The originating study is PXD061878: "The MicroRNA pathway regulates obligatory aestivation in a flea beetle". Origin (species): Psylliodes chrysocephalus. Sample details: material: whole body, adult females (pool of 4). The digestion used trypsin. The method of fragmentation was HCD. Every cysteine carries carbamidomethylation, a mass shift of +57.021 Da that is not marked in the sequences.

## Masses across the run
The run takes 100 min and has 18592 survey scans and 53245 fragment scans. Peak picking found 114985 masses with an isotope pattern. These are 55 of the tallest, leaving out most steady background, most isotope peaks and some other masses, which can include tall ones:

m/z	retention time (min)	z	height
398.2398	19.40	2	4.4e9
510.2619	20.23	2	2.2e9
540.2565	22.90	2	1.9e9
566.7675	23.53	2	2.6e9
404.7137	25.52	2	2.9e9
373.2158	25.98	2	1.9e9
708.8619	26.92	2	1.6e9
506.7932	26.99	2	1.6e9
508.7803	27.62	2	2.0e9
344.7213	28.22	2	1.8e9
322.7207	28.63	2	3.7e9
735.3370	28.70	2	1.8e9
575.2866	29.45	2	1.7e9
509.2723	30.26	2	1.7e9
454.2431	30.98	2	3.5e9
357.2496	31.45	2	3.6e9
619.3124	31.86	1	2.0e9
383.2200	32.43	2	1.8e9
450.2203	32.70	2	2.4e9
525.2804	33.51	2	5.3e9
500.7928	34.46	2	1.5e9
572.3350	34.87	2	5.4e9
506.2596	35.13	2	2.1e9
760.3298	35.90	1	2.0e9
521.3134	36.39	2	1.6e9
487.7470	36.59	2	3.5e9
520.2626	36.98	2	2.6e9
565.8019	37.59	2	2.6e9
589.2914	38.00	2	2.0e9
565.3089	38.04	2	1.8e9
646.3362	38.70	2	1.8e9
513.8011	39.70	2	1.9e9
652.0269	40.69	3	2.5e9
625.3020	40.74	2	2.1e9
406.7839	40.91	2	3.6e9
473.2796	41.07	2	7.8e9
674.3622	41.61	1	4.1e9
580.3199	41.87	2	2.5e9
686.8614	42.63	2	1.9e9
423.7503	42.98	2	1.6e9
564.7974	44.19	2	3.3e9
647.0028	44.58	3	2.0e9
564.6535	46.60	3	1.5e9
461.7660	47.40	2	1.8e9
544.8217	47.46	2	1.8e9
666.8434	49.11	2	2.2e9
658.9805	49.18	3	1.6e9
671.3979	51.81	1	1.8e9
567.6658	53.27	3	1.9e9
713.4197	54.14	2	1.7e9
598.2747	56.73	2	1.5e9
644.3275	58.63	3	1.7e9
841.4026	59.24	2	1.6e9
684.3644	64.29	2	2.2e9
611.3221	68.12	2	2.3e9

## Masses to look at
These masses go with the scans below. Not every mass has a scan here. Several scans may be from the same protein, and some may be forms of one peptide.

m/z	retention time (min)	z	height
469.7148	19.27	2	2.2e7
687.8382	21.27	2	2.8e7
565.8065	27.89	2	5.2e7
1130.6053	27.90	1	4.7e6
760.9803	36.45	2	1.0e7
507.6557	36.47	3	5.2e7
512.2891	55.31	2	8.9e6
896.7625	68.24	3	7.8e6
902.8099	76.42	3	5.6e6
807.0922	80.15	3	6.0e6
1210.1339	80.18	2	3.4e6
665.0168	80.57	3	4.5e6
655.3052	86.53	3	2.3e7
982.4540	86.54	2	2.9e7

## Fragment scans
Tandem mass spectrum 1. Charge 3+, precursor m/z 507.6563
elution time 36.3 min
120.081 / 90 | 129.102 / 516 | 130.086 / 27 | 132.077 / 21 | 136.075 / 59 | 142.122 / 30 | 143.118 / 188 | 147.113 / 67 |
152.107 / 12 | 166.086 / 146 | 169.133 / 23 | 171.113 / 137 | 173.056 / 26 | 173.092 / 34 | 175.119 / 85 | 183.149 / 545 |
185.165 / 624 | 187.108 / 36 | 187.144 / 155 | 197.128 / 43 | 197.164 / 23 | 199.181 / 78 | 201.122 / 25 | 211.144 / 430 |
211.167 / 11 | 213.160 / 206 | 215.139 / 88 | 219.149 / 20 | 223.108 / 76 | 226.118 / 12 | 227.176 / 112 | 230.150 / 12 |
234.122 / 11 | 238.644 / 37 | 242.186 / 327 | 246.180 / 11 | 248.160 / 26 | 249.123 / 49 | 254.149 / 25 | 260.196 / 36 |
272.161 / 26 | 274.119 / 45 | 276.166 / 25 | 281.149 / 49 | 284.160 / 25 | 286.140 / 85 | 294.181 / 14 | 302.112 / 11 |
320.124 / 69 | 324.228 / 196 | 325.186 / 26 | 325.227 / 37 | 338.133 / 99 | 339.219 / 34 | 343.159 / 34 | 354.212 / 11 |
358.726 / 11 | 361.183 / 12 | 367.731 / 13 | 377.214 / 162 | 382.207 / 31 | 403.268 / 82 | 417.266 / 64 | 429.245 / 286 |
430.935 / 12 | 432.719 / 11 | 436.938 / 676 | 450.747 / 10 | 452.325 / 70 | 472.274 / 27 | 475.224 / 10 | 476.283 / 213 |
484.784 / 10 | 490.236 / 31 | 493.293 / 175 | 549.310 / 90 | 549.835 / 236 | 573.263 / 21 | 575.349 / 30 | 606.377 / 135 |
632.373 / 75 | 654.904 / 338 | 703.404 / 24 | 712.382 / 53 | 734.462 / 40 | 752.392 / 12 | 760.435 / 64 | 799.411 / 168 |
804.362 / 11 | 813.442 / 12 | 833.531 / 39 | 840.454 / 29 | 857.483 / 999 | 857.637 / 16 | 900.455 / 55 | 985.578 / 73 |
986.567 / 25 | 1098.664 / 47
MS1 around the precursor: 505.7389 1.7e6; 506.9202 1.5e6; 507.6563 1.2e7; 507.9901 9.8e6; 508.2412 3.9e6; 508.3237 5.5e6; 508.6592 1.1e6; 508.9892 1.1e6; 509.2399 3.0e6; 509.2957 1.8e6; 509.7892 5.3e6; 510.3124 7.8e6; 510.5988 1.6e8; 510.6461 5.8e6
Matches: {"IVPILKPGAGVVTTR": "almost certain, 99%"}
Ion assignments:
y9 857.483
y13(3+) 436.938
a2 185.165
int. PI-CO 183.149
int. PI 211.144
y13(2+) 654.904
int. LK 242.186
y9(2+) 429.245
y11(2+) 549.835
y4 476.283
b2 213.160
b6-NH3(2+) 324.228
y10(2+) 493.293
y3 377.214
y12(2+) 606.377
int. IL 227.176
y1 175.119
int. IL-CO 199.181
y6 632.373
y10 985.578
int. PILK 452.325
y8 760.435
y11 1098.664
int. VP 197.128
y4(2+) 238.644
int. PGAGV 382.207
y5 575.349
y9-NH3 840.454
y2 276.166
int. VT 201.122
y7 703.404
int. VP-CO 169.133
int. PGA 226.118
int. KPGA 354.212
y10-NH3(2+) 484.784
Probable second peptide in the scan: LTSYGGFLR (2+, m/z 507.28): b2 215.139, y5 549.310, y6 712.382, y7 799.411, y8 900.455

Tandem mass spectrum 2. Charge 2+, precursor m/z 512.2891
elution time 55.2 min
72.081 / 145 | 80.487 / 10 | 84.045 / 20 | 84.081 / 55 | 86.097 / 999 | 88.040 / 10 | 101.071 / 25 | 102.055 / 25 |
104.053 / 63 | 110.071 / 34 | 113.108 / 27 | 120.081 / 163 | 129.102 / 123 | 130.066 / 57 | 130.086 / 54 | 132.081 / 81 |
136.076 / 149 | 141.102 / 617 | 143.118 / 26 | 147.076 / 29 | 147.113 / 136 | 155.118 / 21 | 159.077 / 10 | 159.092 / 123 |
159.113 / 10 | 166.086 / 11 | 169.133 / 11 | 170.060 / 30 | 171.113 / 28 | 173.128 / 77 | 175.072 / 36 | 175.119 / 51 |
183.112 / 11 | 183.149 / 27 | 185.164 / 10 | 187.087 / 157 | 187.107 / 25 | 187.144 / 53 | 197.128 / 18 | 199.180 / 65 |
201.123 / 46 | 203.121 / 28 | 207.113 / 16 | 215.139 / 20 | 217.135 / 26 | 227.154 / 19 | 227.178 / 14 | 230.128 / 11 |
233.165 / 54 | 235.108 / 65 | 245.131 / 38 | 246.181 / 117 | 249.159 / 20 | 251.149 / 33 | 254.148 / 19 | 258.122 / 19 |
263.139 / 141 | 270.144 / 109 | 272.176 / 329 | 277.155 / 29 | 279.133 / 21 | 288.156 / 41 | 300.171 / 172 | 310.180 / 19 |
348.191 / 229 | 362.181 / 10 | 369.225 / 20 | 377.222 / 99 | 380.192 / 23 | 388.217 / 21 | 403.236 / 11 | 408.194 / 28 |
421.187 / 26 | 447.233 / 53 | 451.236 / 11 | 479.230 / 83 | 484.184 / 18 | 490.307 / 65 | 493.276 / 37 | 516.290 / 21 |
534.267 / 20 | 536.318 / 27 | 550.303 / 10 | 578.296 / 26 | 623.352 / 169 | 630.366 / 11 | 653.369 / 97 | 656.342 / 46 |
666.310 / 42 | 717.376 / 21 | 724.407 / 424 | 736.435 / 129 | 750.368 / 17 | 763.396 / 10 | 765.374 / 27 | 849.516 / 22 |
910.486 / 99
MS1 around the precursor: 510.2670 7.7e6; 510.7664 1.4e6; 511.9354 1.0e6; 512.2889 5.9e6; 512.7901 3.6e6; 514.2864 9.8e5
Matches: {"LWAYLMVK": "almost certain, 99%"}
Ion assignments:
imm(L/I) 86.097
y6 724.407
a2 272.176
int. AYL 348.191
b2 300.171
imm(Y) 136.076
imm(V) 72.081
y1 147.113
y1-H2O 129.102
imm(W) 159.092
y2 246.181
y3 377.222
y7 910.486
y5 653.369
int. AYLM 479.230
int. AY 235.108
y4 490.307
imm(M) 104.053
imm(K-NH3) 84.081
y1-NH3 130.086
y7-NH3(2+) 447.233
int. LM 245.131
int. YL 277.155
int. YLM 408.194
int. WAY 421.187
int. LM-CO 217.135
b4 534.267
int. YL-CO 249.159
int. WA 258.122
int. AY-CO 207.113
int. WA-CO 230.128

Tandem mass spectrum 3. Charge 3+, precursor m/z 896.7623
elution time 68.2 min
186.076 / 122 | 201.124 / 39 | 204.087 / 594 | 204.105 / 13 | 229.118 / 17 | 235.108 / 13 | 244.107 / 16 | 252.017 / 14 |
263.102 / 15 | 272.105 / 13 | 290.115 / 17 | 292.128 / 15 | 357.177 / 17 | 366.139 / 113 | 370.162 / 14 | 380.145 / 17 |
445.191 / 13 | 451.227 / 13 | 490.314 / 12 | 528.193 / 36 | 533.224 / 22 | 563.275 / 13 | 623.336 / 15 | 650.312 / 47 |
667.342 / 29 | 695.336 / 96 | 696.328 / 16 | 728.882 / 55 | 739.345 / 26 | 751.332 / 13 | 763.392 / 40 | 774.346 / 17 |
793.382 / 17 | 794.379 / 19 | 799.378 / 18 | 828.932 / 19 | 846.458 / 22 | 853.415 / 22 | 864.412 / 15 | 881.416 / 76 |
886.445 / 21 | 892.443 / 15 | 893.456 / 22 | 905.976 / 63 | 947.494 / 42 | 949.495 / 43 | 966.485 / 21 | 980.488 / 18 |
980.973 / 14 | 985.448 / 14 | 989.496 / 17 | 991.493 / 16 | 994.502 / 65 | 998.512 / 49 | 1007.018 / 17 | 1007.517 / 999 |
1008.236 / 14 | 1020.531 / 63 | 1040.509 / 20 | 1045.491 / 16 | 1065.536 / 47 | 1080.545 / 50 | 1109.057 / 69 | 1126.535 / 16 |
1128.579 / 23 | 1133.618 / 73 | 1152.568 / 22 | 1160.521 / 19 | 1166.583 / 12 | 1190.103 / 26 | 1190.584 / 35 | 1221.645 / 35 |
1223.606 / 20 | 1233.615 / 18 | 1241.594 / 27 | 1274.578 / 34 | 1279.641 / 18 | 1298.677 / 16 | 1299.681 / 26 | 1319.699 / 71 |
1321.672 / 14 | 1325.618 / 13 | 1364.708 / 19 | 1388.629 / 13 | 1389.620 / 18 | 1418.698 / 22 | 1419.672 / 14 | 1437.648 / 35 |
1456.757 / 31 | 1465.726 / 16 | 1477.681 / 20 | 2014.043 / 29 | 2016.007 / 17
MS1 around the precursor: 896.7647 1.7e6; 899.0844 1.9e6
Matches: {"LEDSLHWLASVISAN(HexNAc2Hex2Fuc1)R selected as M+1": "highly likely, 90%"}
Ion assignments:
Y1(2+) 1007.517
ox HexNAc 204.087
ox HexNAc-H2O 186.076
ox HexHexNAc 366.139
b6 695.336
b7 881.416
Y2(2+) 1109.057
b8 994.502
Y0(2+) 905.976
Y1+Fuc(2+) 1080.545
b9 1065.536
int. SL 201.124
ox Hex2HexNAc 528.193
a6 667.342
Y1 2014.043
a7 853.415
b10 1152.568
b12 1364.708
b11-H2O 1233.615
b4 445.191

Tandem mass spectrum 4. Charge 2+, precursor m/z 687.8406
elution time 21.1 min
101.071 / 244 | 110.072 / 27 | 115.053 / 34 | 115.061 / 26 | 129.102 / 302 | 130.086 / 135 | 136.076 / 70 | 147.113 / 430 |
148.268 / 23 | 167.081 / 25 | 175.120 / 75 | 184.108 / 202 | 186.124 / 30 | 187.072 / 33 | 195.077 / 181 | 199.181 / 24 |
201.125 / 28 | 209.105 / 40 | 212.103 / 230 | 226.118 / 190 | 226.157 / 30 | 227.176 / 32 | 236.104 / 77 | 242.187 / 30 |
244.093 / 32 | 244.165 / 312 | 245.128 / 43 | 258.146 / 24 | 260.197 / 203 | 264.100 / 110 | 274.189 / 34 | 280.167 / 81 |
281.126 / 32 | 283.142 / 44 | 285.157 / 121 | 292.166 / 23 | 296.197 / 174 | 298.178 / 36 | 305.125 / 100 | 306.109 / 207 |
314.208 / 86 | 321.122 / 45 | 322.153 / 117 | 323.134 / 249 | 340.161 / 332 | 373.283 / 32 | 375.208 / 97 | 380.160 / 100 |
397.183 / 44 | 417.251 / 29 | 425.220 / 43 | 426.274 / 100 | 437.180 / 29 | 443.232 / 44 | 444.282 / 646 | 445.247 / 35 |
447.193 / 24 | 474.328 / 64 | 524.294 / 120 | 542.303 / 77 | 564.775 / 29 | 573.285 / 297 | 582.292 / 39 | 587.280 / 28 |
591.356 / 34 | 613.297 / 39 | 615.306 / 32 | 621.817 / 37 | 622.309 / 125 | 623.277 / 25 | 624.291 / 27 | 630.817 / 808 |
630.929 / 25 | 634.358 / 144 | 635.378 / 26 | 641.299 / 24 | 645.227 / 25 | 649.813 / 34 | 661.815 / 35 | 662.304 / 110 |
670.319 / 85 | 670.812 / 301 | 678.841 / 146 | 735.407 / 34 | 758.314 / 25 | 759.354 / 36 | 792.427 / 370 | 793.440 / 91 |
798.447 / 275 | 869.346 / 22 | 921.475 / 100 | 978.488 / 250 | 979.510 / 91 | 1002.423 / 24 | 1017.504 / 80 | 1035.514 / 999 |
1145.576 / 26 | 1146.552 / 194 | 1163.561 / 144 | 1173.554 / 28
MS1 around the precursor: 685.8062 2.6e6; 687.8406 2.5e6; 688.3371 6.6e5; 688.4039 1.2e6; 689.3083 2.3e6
Matches: {"NPQGGEGTCTLIK": "almost certain, 99%"}
Ion assignments:
y10 1035.514
y12(2+) 630.817
y1 147.113
y7 792.427
b3 340.161
y1-H2O 129.102
y11-H2O(2+) 573.285
y9 978.488
b3-NH3 323.134
imm(Q) 101.071
b2 212.103
y2 260.197
a2 184.108
y11-NH3 1146.552
int. PQ 226.118
b2-NH3 195.077
y5 634.358
y1-NH3 130.086
y12-NH3(2+) 622.309
b3-H2O 322.153
y8 921.475
b4-NH3 380.160
y10-H2O 1017.504
y4 474.328
int. PQG 283.142
b4 397.183
y11(2+) 582.292
y12-H2O(2+) 621.817
y6 735.407
int. GE 187.072
y3 373.283
int. GGE 244.093
int. LI 227.176
y2-H2O 242.187
b5-NH3 437.180
int. LI-CO 199.181

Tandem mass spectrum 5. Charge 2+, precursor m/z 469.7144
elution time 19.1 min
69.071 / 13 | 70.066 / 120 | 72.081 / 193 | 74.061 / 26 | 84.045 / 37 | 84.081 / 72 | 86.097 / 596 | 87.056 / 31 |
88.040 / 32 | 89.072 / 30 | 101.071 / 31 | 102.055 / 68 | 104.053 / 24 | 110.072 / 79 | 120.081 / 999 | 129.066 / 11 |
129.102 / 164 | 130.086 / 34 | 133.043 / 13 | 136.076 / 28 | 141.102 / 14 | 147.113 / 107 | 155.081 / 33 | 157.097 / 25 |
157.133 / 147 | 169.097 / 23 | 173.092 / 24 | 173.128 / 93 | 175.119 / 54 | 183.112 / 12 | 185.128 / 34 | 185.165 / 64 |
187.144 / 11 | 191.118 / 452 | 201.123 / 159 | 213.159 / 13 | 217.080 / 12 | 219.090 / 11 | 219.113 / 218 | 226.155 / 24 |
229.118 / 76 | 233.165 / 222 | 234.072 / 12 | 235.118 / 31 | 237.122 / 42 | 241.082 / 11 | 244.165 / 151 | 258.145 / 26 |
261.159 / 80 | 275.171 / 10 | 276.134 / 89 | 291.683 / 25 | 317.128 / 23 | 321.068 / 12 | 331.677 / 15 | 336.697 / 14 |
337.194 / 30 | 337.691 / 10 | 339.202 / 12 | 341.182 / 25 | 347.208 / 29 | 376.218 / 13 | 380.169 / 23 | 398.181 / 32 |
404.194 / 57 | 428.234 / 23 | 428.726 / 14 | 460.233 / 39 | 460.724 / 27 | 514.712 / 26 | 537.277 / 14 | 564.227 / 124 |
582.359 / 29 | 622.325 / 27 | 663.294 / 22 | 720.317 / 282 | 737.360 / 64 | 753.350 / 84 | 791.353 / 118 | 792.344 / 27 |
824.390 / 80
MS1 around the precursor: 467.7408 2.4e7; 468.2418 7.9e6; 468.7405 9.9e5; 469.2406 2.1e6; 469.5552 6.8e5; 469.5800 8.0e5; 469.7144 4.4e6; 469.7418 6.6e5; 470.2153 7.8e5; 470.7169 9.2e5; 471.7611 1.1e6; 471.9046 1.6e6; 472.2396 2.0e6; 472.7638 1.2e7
Matches: {"FAGVCCPK": "almost certain, 99%"}
Ion assignments:
imm(F) 120.081
a2 191.118
y6 720.317
b2 219.113
imm(V) 72.081
y1-H2O 129.102
y2 244.165
y4 564.227
imm(P) 70.066
y7 791.353
y1 147.113
b3 276.134
imm(K-NH3) 84.081
y3 404.194
y1-NH3 130.086
int. AG-CO 101.071
int. GV 157.097
y2-H2O 226.155
int. GVC 317.128
y5 663.294
imm(C(cam)) 133.043
int. CC 321.068
int. AG 129.066

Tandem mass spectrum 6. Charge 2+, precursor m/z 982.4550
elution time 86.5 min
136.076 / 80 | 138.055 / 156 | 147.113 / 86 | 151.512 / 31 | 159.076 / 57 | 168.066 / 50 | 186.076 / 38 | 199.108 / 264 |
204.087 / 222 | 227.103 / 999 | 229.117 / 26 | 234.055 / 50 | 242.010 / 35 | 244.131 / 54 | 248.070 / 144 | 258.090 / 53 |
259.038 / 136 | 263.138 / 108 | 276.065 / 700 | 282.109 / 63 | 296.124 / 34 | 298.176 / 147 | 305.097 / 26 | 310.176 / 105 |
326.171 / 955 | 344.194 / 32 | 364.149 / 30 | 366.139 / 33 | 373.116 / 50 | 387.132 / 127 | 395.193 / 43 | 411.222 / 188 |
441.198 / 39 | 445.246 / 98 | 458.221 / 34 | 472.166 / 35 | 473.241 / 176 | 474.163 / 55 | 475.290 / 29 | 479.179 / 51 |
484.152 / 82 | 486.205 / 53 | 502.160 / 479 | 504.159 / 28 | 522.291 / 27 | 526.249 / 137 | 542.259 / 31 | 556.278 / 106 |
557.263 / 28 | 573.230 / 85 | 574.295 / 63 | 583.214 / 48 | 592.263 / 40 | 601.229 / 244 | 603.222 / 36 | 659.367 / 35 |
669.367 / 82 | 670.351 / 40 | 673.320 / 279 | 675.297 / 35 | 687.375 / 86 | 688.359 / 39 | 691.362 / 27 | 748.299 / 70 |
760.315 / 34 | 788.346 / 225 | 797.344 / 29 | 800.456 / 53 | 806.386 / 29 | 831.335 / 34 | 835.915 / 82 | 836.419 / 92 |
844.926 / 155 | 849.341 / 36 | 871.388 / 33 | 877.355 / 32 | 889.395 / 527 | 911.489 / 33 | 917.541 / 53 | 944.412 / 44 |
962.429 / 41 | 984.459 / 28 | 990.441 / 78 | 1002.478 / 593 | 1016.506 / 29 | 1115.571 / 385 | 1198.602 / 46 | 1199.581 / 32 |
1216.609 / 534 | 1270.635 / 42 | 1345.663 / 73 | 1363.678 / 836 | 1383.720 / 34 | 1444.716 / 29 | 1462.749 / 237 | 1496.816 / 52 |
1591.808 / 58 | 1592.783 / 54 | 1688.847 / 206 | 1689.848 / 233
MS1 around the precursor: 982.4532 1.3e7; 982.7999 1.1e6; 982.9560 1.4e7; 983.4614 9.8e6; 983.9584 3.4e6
Matches: {"DCPEVFTLLTDFDTYK": "almost certain, 99%"}
Ion assignments:
int. PE 227.103
int. PEV 326.171
y11 1363.678
b2 276.065
y8 1002.478
y10 1216.609
y7 889.395
b4 502.160
y9 1115.571
y5 673.320
int. PE-CO 199.108
b5 601.229
y12 1462.749
y14 isotope 1689.848
y6 788.346
y14 1688.847
y3 411.222
int. PEVF 473.241
y14(2+) 844.926
a2 248.070
y4 526.249
int. CPE 387.132
y2 310.176
y14-NH3(2+) 836.419
int. PEVFTL 687.375
y1 147.113
a5 573.230
y14-H2O(2+) 835.915
b4-H2O 484.152
imm(Y) 136.076
y11-H2O 1345.663
b6 748.299
a4 474.163
int. CPEV 486.205
int. CP 258.090
int. TDFD 479.179
b3 373.116
b5-H2O 583.214
y10-H2O 1198.602
b8-H2O 944.412
b8 962.429
b7 849.341
b7-H2O 831.335
y7-H2O 871.388
y10-NH3 1199.581
int. TDF 364.149
int. FTLL 475.290
y8-H2O 984.459
int. EV 229.117

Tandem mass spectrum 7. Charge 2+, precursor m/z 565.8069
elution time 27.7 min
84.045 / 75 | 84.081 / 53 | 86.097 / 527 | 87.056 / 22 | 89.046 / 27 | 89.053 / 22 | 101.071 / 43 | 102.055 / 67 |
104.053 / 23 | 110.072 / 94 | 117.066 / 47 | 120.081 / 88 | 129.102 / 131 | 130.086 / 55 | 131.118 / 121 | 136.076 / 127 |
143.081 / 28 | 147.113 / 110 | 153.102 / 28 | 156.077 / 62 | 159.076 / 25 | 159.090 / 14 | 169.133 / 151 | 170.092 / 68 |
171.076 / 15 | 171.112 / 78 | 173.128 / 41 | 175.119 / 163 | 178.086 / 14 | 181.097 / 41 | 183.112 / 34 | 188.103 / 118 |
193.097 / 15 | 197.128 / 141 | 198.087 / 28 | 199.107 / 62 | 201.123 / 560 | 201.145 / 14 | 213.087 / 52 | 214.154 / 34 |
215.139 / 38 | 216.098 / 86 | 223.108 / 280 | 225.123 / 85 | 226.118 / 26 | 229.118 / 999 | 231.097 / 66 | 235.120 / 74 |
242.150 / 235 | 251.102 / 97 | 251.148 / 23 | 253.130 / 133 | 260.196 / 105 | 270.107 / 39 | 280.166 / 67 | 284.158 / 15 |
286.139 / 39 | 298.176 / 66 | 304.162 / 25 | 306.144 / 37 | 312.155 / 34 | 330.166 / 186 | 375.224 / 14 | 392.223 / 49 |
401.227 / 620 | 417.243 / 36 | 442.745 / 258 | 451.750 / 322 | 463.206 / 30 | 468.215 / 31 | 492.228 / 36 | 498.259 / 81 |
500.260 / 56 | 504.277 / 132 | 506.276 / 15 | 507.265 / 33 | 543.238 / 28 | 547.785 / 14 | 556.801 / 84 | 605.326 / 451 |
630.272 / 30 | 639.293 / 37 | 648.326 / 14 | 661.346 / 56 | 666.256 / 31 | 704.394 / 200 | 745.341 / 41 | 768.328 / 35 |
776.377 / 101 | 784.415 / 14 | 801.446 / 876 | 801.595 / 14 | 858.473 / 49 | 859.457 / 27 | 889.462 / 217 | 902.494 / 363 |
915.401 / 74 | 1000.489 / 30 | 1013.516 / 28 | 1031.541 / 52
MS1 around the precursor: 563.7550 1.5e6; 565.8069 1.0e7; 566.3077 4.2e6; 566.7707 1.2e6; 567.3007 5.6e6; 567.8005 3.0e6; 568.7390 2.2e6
Matches: {"VETPVTSLER": "almost certain, 99%"}
Ion assignments:
b2 229.118
y7 801.446
y7(2+) 401.227
a2 201.123
imm(L/I) 86.097
y5 605.326
y8 902.494
y8(2+) 451.750
y8-H2O(2+) 442.745
y6 704.394
b3 330.166
y1 175.119
int. PV-CO 169.133
int. PV 197.128
y4 504.277
precursor-H2O(2+) 556.801
int. TP-CO 171.112
imm(E-H2O) 84.045
imm(E) 102.055
int. TPV-H2O 280.166
int. ET 231.097
int. TPV 298.176
int. TP 199.107
int. ET-H2O 213.087
y9 1031.541
y7-H2O(2+) 392.223
int. TP-H2O 181.097
y3 417.243
b3-H2O 312.155
y9-H2O(2+) 507.265
y2 304.162
y7-NH3 784.415

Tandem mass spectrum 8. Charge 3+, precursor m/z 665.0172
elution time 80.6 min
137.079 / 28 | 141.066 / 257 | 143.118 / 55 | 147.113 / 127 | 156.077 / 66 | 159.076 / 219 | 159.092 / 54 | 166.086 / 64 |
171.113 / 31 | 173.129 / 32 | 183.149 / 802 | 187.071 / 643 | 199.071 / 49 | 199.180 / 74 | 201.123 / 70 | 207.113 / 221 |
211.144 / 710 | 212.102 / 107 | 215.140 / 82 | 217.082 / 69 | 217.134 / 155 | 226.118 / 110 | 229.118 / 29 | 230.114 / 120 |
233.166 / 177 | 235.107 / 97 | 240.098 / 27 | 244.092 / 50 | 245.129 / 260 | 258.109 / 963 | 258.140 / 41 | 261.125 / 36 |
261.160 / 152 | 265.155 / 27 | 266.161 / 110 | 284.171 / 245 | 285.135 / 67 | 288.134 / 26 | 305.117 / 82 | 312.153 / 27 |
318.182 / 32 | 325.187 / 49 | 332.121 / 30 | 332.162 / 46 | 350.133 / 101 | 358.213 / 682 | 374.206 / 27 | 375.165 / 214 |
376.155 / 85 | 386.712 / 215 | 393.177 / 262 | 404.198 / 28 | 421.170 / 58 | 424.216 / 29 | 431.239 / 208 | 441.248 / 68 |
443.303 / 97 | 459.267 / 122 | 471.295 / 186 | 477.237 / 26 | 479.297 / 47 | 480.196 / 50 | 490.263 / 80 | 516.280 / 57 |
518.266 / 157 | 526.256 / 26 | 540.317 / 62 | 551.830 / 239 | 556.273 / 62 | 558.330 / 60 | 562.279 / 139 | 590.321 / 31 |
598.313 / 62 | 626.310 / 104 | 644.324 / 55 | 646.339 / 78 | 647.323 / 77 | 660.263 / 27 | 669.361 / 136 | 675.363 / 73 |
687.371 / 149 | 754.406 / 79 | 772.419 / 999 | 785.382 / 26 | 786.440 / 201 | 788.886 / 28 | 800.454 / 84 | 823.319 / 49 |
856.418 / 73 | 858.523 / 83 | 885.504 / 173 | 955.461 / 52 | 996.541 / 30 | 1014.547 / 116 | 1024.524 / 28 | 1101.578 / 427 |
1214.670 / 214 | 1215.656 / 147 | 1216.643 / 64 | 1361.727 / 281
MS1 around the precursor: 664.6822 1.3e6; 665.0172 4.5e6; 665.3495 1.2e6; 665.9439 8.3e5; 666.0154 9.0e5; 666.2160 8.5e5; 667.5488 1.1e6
Matches: {"ADAYPIFLSEIPLMFHK selected as M+1": "almost certain, 99%"}
Ion assignments:
y6 772.419
b3 258.109
int. PIF 358.213
b2 187.071
y9 1101.578
y11 1361.727
a4 393.177
y2 284.171
a2 159.076
y6(2+) 386.712
y10 1214.670
y3 431.239
y13(2+) 786.440
int. PIFL 471.295
y7 885.504
int. PIFLSE 687.371
y4 562.279
y1 147.113
a3 230.114
y8 1014.547
y2-H2O 266.161
int. PLMFH 626.310
int. DAY 350.133
y5 675.363
int. PIFLS 558.330
b4 421.170
int. AYP 332.162
y8-H2O 996.541
int. YPI 374.206
b3-H2O 240.098
int. FLSE 477.237

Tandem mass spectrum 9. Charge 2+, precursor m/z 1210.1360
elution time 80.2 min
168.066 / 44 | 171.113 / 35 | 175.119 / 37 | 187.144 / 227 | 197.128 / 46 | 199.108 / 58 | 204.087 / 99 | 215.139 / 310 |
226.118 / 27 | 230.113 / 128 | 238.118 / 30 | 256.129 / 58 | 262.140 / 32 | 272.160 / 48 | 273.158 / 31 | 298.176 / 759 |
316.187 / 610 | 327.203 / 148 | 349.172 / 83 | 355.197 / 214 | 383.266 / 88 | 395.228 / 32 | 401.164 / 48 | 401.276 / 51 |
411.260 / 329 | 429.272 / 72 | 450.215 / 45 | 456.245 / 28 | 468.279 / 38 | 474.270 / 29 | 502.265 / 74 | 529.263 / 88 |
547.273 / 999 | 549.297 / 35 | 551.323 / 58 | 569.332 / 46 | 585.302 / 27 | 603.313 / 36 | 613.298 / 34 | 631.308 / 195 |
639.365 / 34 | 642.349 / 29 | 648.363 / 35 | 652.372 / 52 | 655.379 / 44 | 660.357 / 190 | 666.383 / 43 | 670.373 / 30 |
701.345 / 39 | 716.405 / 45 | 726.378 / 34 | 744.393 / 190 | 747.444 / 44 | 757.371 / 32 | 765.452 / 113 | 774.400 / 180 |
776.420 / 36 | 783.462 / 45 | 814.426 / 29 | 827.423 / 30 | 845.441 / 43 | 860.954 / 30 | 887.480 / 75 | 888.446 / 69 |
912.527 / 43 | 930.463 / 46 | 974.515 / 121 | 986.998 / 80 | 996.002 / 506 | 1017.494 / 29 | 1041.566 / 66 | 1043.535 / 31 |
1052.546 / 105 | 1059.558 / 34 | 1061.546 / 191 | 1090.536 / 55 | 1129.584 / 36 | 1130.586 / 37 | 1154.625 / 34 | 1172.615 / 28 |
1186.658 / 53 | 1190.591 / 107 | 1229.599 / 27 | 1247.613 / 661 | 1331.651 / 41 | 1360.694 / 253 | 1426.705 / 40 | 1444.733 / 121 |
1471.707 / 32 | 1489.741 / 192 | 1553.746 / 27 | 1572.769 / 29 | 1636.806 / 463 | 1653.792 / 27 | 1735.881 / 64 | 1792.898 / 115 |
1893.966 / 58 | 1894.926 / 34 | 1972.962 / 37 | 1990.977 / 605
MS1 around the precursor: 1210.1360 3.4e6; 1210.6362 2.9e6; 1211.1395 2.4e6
Matches: {"TLTLPTGVFEIGESSLNLPTSDK": "almost certain, 99%"}
Ion assignments:
y5 547.273
b3-H2O 298.176
y12 1247.613
b3 316.187
y19(2+) 996.002
y15 1636.806
b4-H2O 411.260
b2 215.139
y13 1360.694
a2 187.144
int. PTGV 355.197
int. PTGVFE 631.308
y14 1489.741
y10 1061.546
y6 660.357
y7 774.400
y9 974.515
y17 1792.898
b8-H2O 765.452
y11 1190.591
y20(2+) 1052.546
y5-H2O 529.263
y3 349.172
y19-H2O(2+) 986.998
y8 887.480
int. PTGVF 502.265
b4 429.272
y17-NH3(2+) 888.446
b10-H2O 1041.566
y16 1735.881
int. PTG 256.129
int. PT 199.108
a4 401.276
int. PTSD 401.164
b2-H2O 197.128
b8 783.462
b9-H2O 912.527
b7-H2O 666.383
int. IG 171.113
y7-NH3 757.371
y2 262.140
y10-H2O 1043.535
int. PTG-H2O 238.118
y6-H2O 642.349
y12-H2O 1229.599

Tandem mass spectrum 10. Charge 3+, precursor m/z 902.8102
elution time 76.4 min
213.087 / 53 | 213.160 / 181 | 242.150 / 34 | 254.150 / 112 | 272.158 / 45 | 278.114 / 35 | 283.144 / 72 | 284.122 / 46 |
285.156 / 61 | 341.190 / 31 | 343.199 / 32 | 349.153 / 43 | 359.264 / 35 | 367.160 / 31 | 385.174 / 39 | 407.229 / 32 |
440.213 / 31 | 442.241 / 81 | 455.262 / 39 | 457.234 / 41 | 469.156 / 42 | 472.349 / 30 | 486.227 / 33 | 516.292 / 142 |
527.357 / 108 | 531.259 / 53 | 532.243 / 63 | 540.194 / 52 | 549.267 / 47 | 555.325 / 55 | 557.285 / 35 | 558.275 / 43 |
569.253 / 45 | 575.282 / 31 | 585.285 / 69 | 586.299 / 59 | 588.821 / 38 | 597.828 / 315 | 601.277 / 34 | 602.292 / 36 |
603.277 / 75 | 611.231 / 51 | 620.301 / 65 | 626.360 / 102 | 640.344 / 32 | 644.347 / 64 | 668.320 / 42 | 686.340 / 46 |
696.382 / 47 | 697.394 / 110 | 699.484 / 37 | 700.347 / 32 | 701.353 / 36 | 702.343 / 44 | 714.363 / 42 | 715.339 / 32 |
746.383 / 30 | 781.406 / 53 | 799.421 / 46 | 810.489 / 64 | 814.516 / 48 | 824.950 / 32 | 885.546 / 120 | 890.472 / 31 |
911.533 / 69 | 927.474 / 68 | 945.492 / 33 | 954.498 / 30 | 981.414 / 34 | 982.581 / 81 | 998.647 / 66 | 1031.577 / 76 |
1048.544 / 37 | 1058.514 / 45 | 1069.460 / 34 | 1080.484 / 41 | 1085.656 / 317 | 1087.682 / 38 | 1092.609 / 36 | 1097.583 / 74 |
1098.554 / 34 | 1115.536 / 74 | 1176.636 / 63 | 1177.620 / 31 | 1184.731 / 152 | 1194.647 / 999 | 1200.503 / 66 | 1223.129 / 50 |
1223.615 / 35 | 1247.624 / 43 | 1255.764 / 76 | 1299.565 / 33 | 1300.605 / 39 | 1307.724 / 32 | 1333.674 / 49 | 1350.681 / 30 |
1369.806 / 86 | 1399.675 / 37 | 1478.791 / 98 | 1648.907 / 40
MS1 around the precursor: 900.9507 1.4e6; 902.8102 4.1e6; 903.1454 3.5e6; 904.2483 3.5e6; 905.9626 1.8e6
Matches: {"LVEDGATLQMGIGNIPDATLAALTGHK": "almost certain, 99%"}
Ion assignments:
y12 1194.647
y12(2+) 597.828
b2 213.160
y7 697.394
y6 626.360
y15 1478.791
y4 442.241
y10 982.581
b11 1115.536
y11 1097.583
b6 585.285
y9 911.533
b9 927.474
y8 810.489
y12-H2O 1176.636
int. IGN 285.156
y5 555.325
int. PD 213.087
b8-H2O 781.406
b7 686.340
b8 799.421
int. PDA 284.122
b10 1058.514
y25(2+) 1247.624
b7-H2O 668.320
b4 457.234
y17 1648.907
y12-H2O(2+) 588.821
b14 1399.675
int. LQ 242.150
y19-H2O(2+) 945.492
int. TLQ 343.199
y17(2+) 824.950
y13 1307.724
y12-NH3 1177.620
y3 341.190
int. NIPD 440.213
y18(2+) 890.472
y19(2+) 954.498
Probable second peptide in the scan: ASLYNAVSLADVQLLVK (2+, m/z 902.52): b3 272.158, y3 359.264, y4 472.349, b5 549.267, b6 620.301, y10 1085.656, y12 1255.764, y13 1369.806

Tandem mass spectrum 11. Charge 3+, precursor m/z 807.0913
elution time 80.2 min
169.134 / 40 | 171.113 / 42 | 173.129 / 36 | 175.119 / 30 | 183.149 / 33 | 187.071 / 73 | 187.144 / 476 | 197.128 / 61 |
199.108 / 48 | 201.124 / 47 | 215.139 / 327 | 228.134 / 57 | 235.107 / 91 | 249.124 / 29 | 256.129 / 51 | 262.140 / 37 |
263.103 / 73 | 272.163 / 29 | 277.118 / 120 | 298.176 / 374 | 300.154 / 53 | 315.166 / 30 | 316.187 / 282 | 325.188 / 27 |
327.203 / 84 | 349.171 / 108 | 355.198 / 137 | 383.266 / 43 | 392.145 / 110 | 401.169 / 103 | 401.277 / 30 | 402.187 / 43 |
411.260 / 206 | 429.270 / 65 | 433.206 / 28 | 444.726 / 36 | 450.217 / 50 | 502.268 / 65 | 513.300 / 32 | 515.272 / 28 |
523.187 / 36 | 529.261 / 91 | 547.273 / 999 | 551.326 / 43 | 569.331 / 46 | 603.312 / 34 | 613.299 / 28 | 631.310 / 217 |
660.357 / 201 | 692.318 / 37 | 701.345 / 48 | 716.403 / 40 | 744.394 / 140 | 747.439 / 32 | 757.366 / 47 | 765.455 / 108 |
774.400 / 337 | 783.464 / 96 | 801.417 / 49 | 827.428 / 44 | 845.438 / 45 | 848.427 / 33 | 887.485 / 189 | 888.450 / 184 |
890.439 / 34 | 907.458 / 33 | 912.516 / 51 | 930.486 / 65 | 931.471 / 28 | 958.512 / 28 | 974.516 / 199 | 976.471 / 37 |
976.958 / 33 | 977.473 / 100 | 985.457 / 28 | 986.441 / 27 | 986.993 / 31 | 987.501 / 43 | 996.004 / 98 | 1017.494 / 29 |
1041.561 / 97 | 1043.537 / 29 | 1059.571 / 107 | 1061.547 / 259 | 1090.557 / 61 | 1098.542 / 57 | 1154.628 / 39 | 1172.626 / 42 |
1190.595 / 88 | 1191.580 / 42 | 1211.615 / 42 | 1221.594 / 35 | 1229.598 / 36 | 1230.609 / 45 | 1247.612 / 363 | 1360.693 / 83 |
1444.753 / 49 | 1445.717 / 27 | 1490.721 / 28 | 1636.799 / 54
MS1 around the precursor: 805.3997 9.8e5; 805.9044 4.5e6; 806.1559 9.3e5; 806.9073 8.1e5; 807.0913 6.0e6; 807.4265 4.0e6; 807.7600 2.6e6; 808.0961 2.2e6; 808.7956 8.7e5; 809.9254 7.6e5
Same neutral mass as scan 9, at another charge and at about the same time. Recurring here: scan 9's y8, y9, y10, y11, y12, y13, y15 and y19(2+).
Matches: {"TLTLPTGVFEIGESSLNLPTSDK": "almost certain, 99%"}
Ion assignments:
y5 547.273
a2 187.144
b3-H2O 298.176
y12 1247.612
y7 774.400
b2 215.139
b3 316.187
y10 1061.547
int. PTGVFE 631.310
b4-H2O 411.260
y6 660.357
y9 974.516
y8 887.485
int. PTGV 355.198
int. FE 277.118
y3 349.171
b8-H2O 765.455
b10 1059.571
int. PTSD 401.169
y19(2+) 996.004
b10-H2O 1041.561
b8 783.464
y5-H2O 529.261
y11 1190.595
y13 1360.693
int. GE 187.071
int. PTGVF 502.268
b4 429.270
b2-H2O 197.128
int. LN 228.134
y15 1636.799
int. EIG 300.154
int. PTG 256.129
b9-H2O 912.516
y4 450.217
precursor-NH3(3+) 801.417
int. PT 199.108
int. SL 201.124
y7-NH3 757.366
y12-H2O isotope 1230.609
y19-H2O(2+) isotope 987.501
int. IG 171.113
y2 262.140
int. SL-CO 173.129
y12-H2O 1229.598
y19-H2O(2+) 986.993
a4 401.277
int. SLN 315.166
y10-H2O 1043.537
int. FE-CO 249.124
int. GVFE 433.206
int. NLP 325.188
Probable second peptide in the scan: DFEMIEDAIDTVSK (2+, m/z 806.88): b2 263.103, b3 392.145, b4 523.187, y9 977.473, y10 1090.557

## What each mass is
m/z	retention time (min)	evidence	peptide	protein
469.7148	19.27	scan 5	FAGVCCPK	Inter-alpha-trypsin inhibitor heavy chain H4-like (A0A9P0D302)
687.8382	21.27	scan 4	NPQGGEGTCTLIK	Inter-alpha-trypsin inhibitor heavy chain H4-like (A0A9P0D302)
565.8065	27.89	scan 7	VETPVTSLER	Inter-alpha-trypsin inhibitor heavy chain H4-like (A0A9P0D302)
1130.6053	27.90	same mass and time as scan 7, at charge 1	VETPVTSLER	Inter-alpha-trypsin inhibitor heavy chain H4-like (A0A9P0D302)
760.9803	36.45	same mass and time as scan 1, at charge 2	IVPILKPGAGVVTTR	Acetyl-CoA hydrolase (A0A9P0CL54)
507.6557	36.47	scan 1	IVPILKPGAGVVTTR	Acetyl-CoA hydrolase (A0A9P0CL54)
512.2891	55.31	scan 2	LWAYLMVK	Inter-alpha-trypsin inhibitor heavy chain H4-like (A0A9P0D302)
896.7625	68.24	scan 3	LEDSLHWLASVISAN(HexNAc2Hex2Fuc1)R selected as M+1	Inter-alpha-trypsin inhibitor heavy chain H4-like (A0A9P0D302)
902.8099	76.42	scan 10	LVEDGATLQMGIGNIPDATLAALTGHK	Acetyl-CoA hydrolase (A0A9P0CL54)
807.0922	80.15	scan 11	TLTLPTGVFEIGESSLNLPTSDK	Inter-alpha-trypsin inhibitor heavy chain H4-like (A0A9P0D302)
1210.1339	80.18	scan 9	TLTLPTGVFEIGESSLNLPTSDK	Inter-alpha-trypsin inhibitor heavy chain H4-like (A0A9P0D302)
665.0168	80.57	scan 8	ADAYPIFLSEIPLMFHK selected as M+1	Acetyl-CoA hydrolase (A0A9P0CL54)
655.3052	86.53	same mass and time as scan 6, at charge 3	DCPEVFTLLTDFDTYK	Inter-alpha-trypsin inhibitor heavy chain H4-like (A0A9P0D302)
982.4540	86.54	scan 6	DCPEVFTLLTDFDTYK	Inter-alpha-trypsin inhibitor heavy chain H4-like (A0A9P0D302)

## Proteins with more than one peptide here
- Scans 1, 8 and 10: 3 peptides of Acetyl-CoA hydrolase (PSYICH_LOCUS1915, A0A9P0CL54). These scans cover residues 137-153, 248-274 and 412-426 of its 479 residues.
- Scans 2, 3, 4, 5, 6, 7, 9 and 11: 7 peptides of Inter-alpha-trypsin inhibitor heavy chain H4-like (PSYICH_LOCUS13579, A0A9P0D302). These scans cover residues 579-596, 756-794, 798-826 and 836-843 of its 847 residues.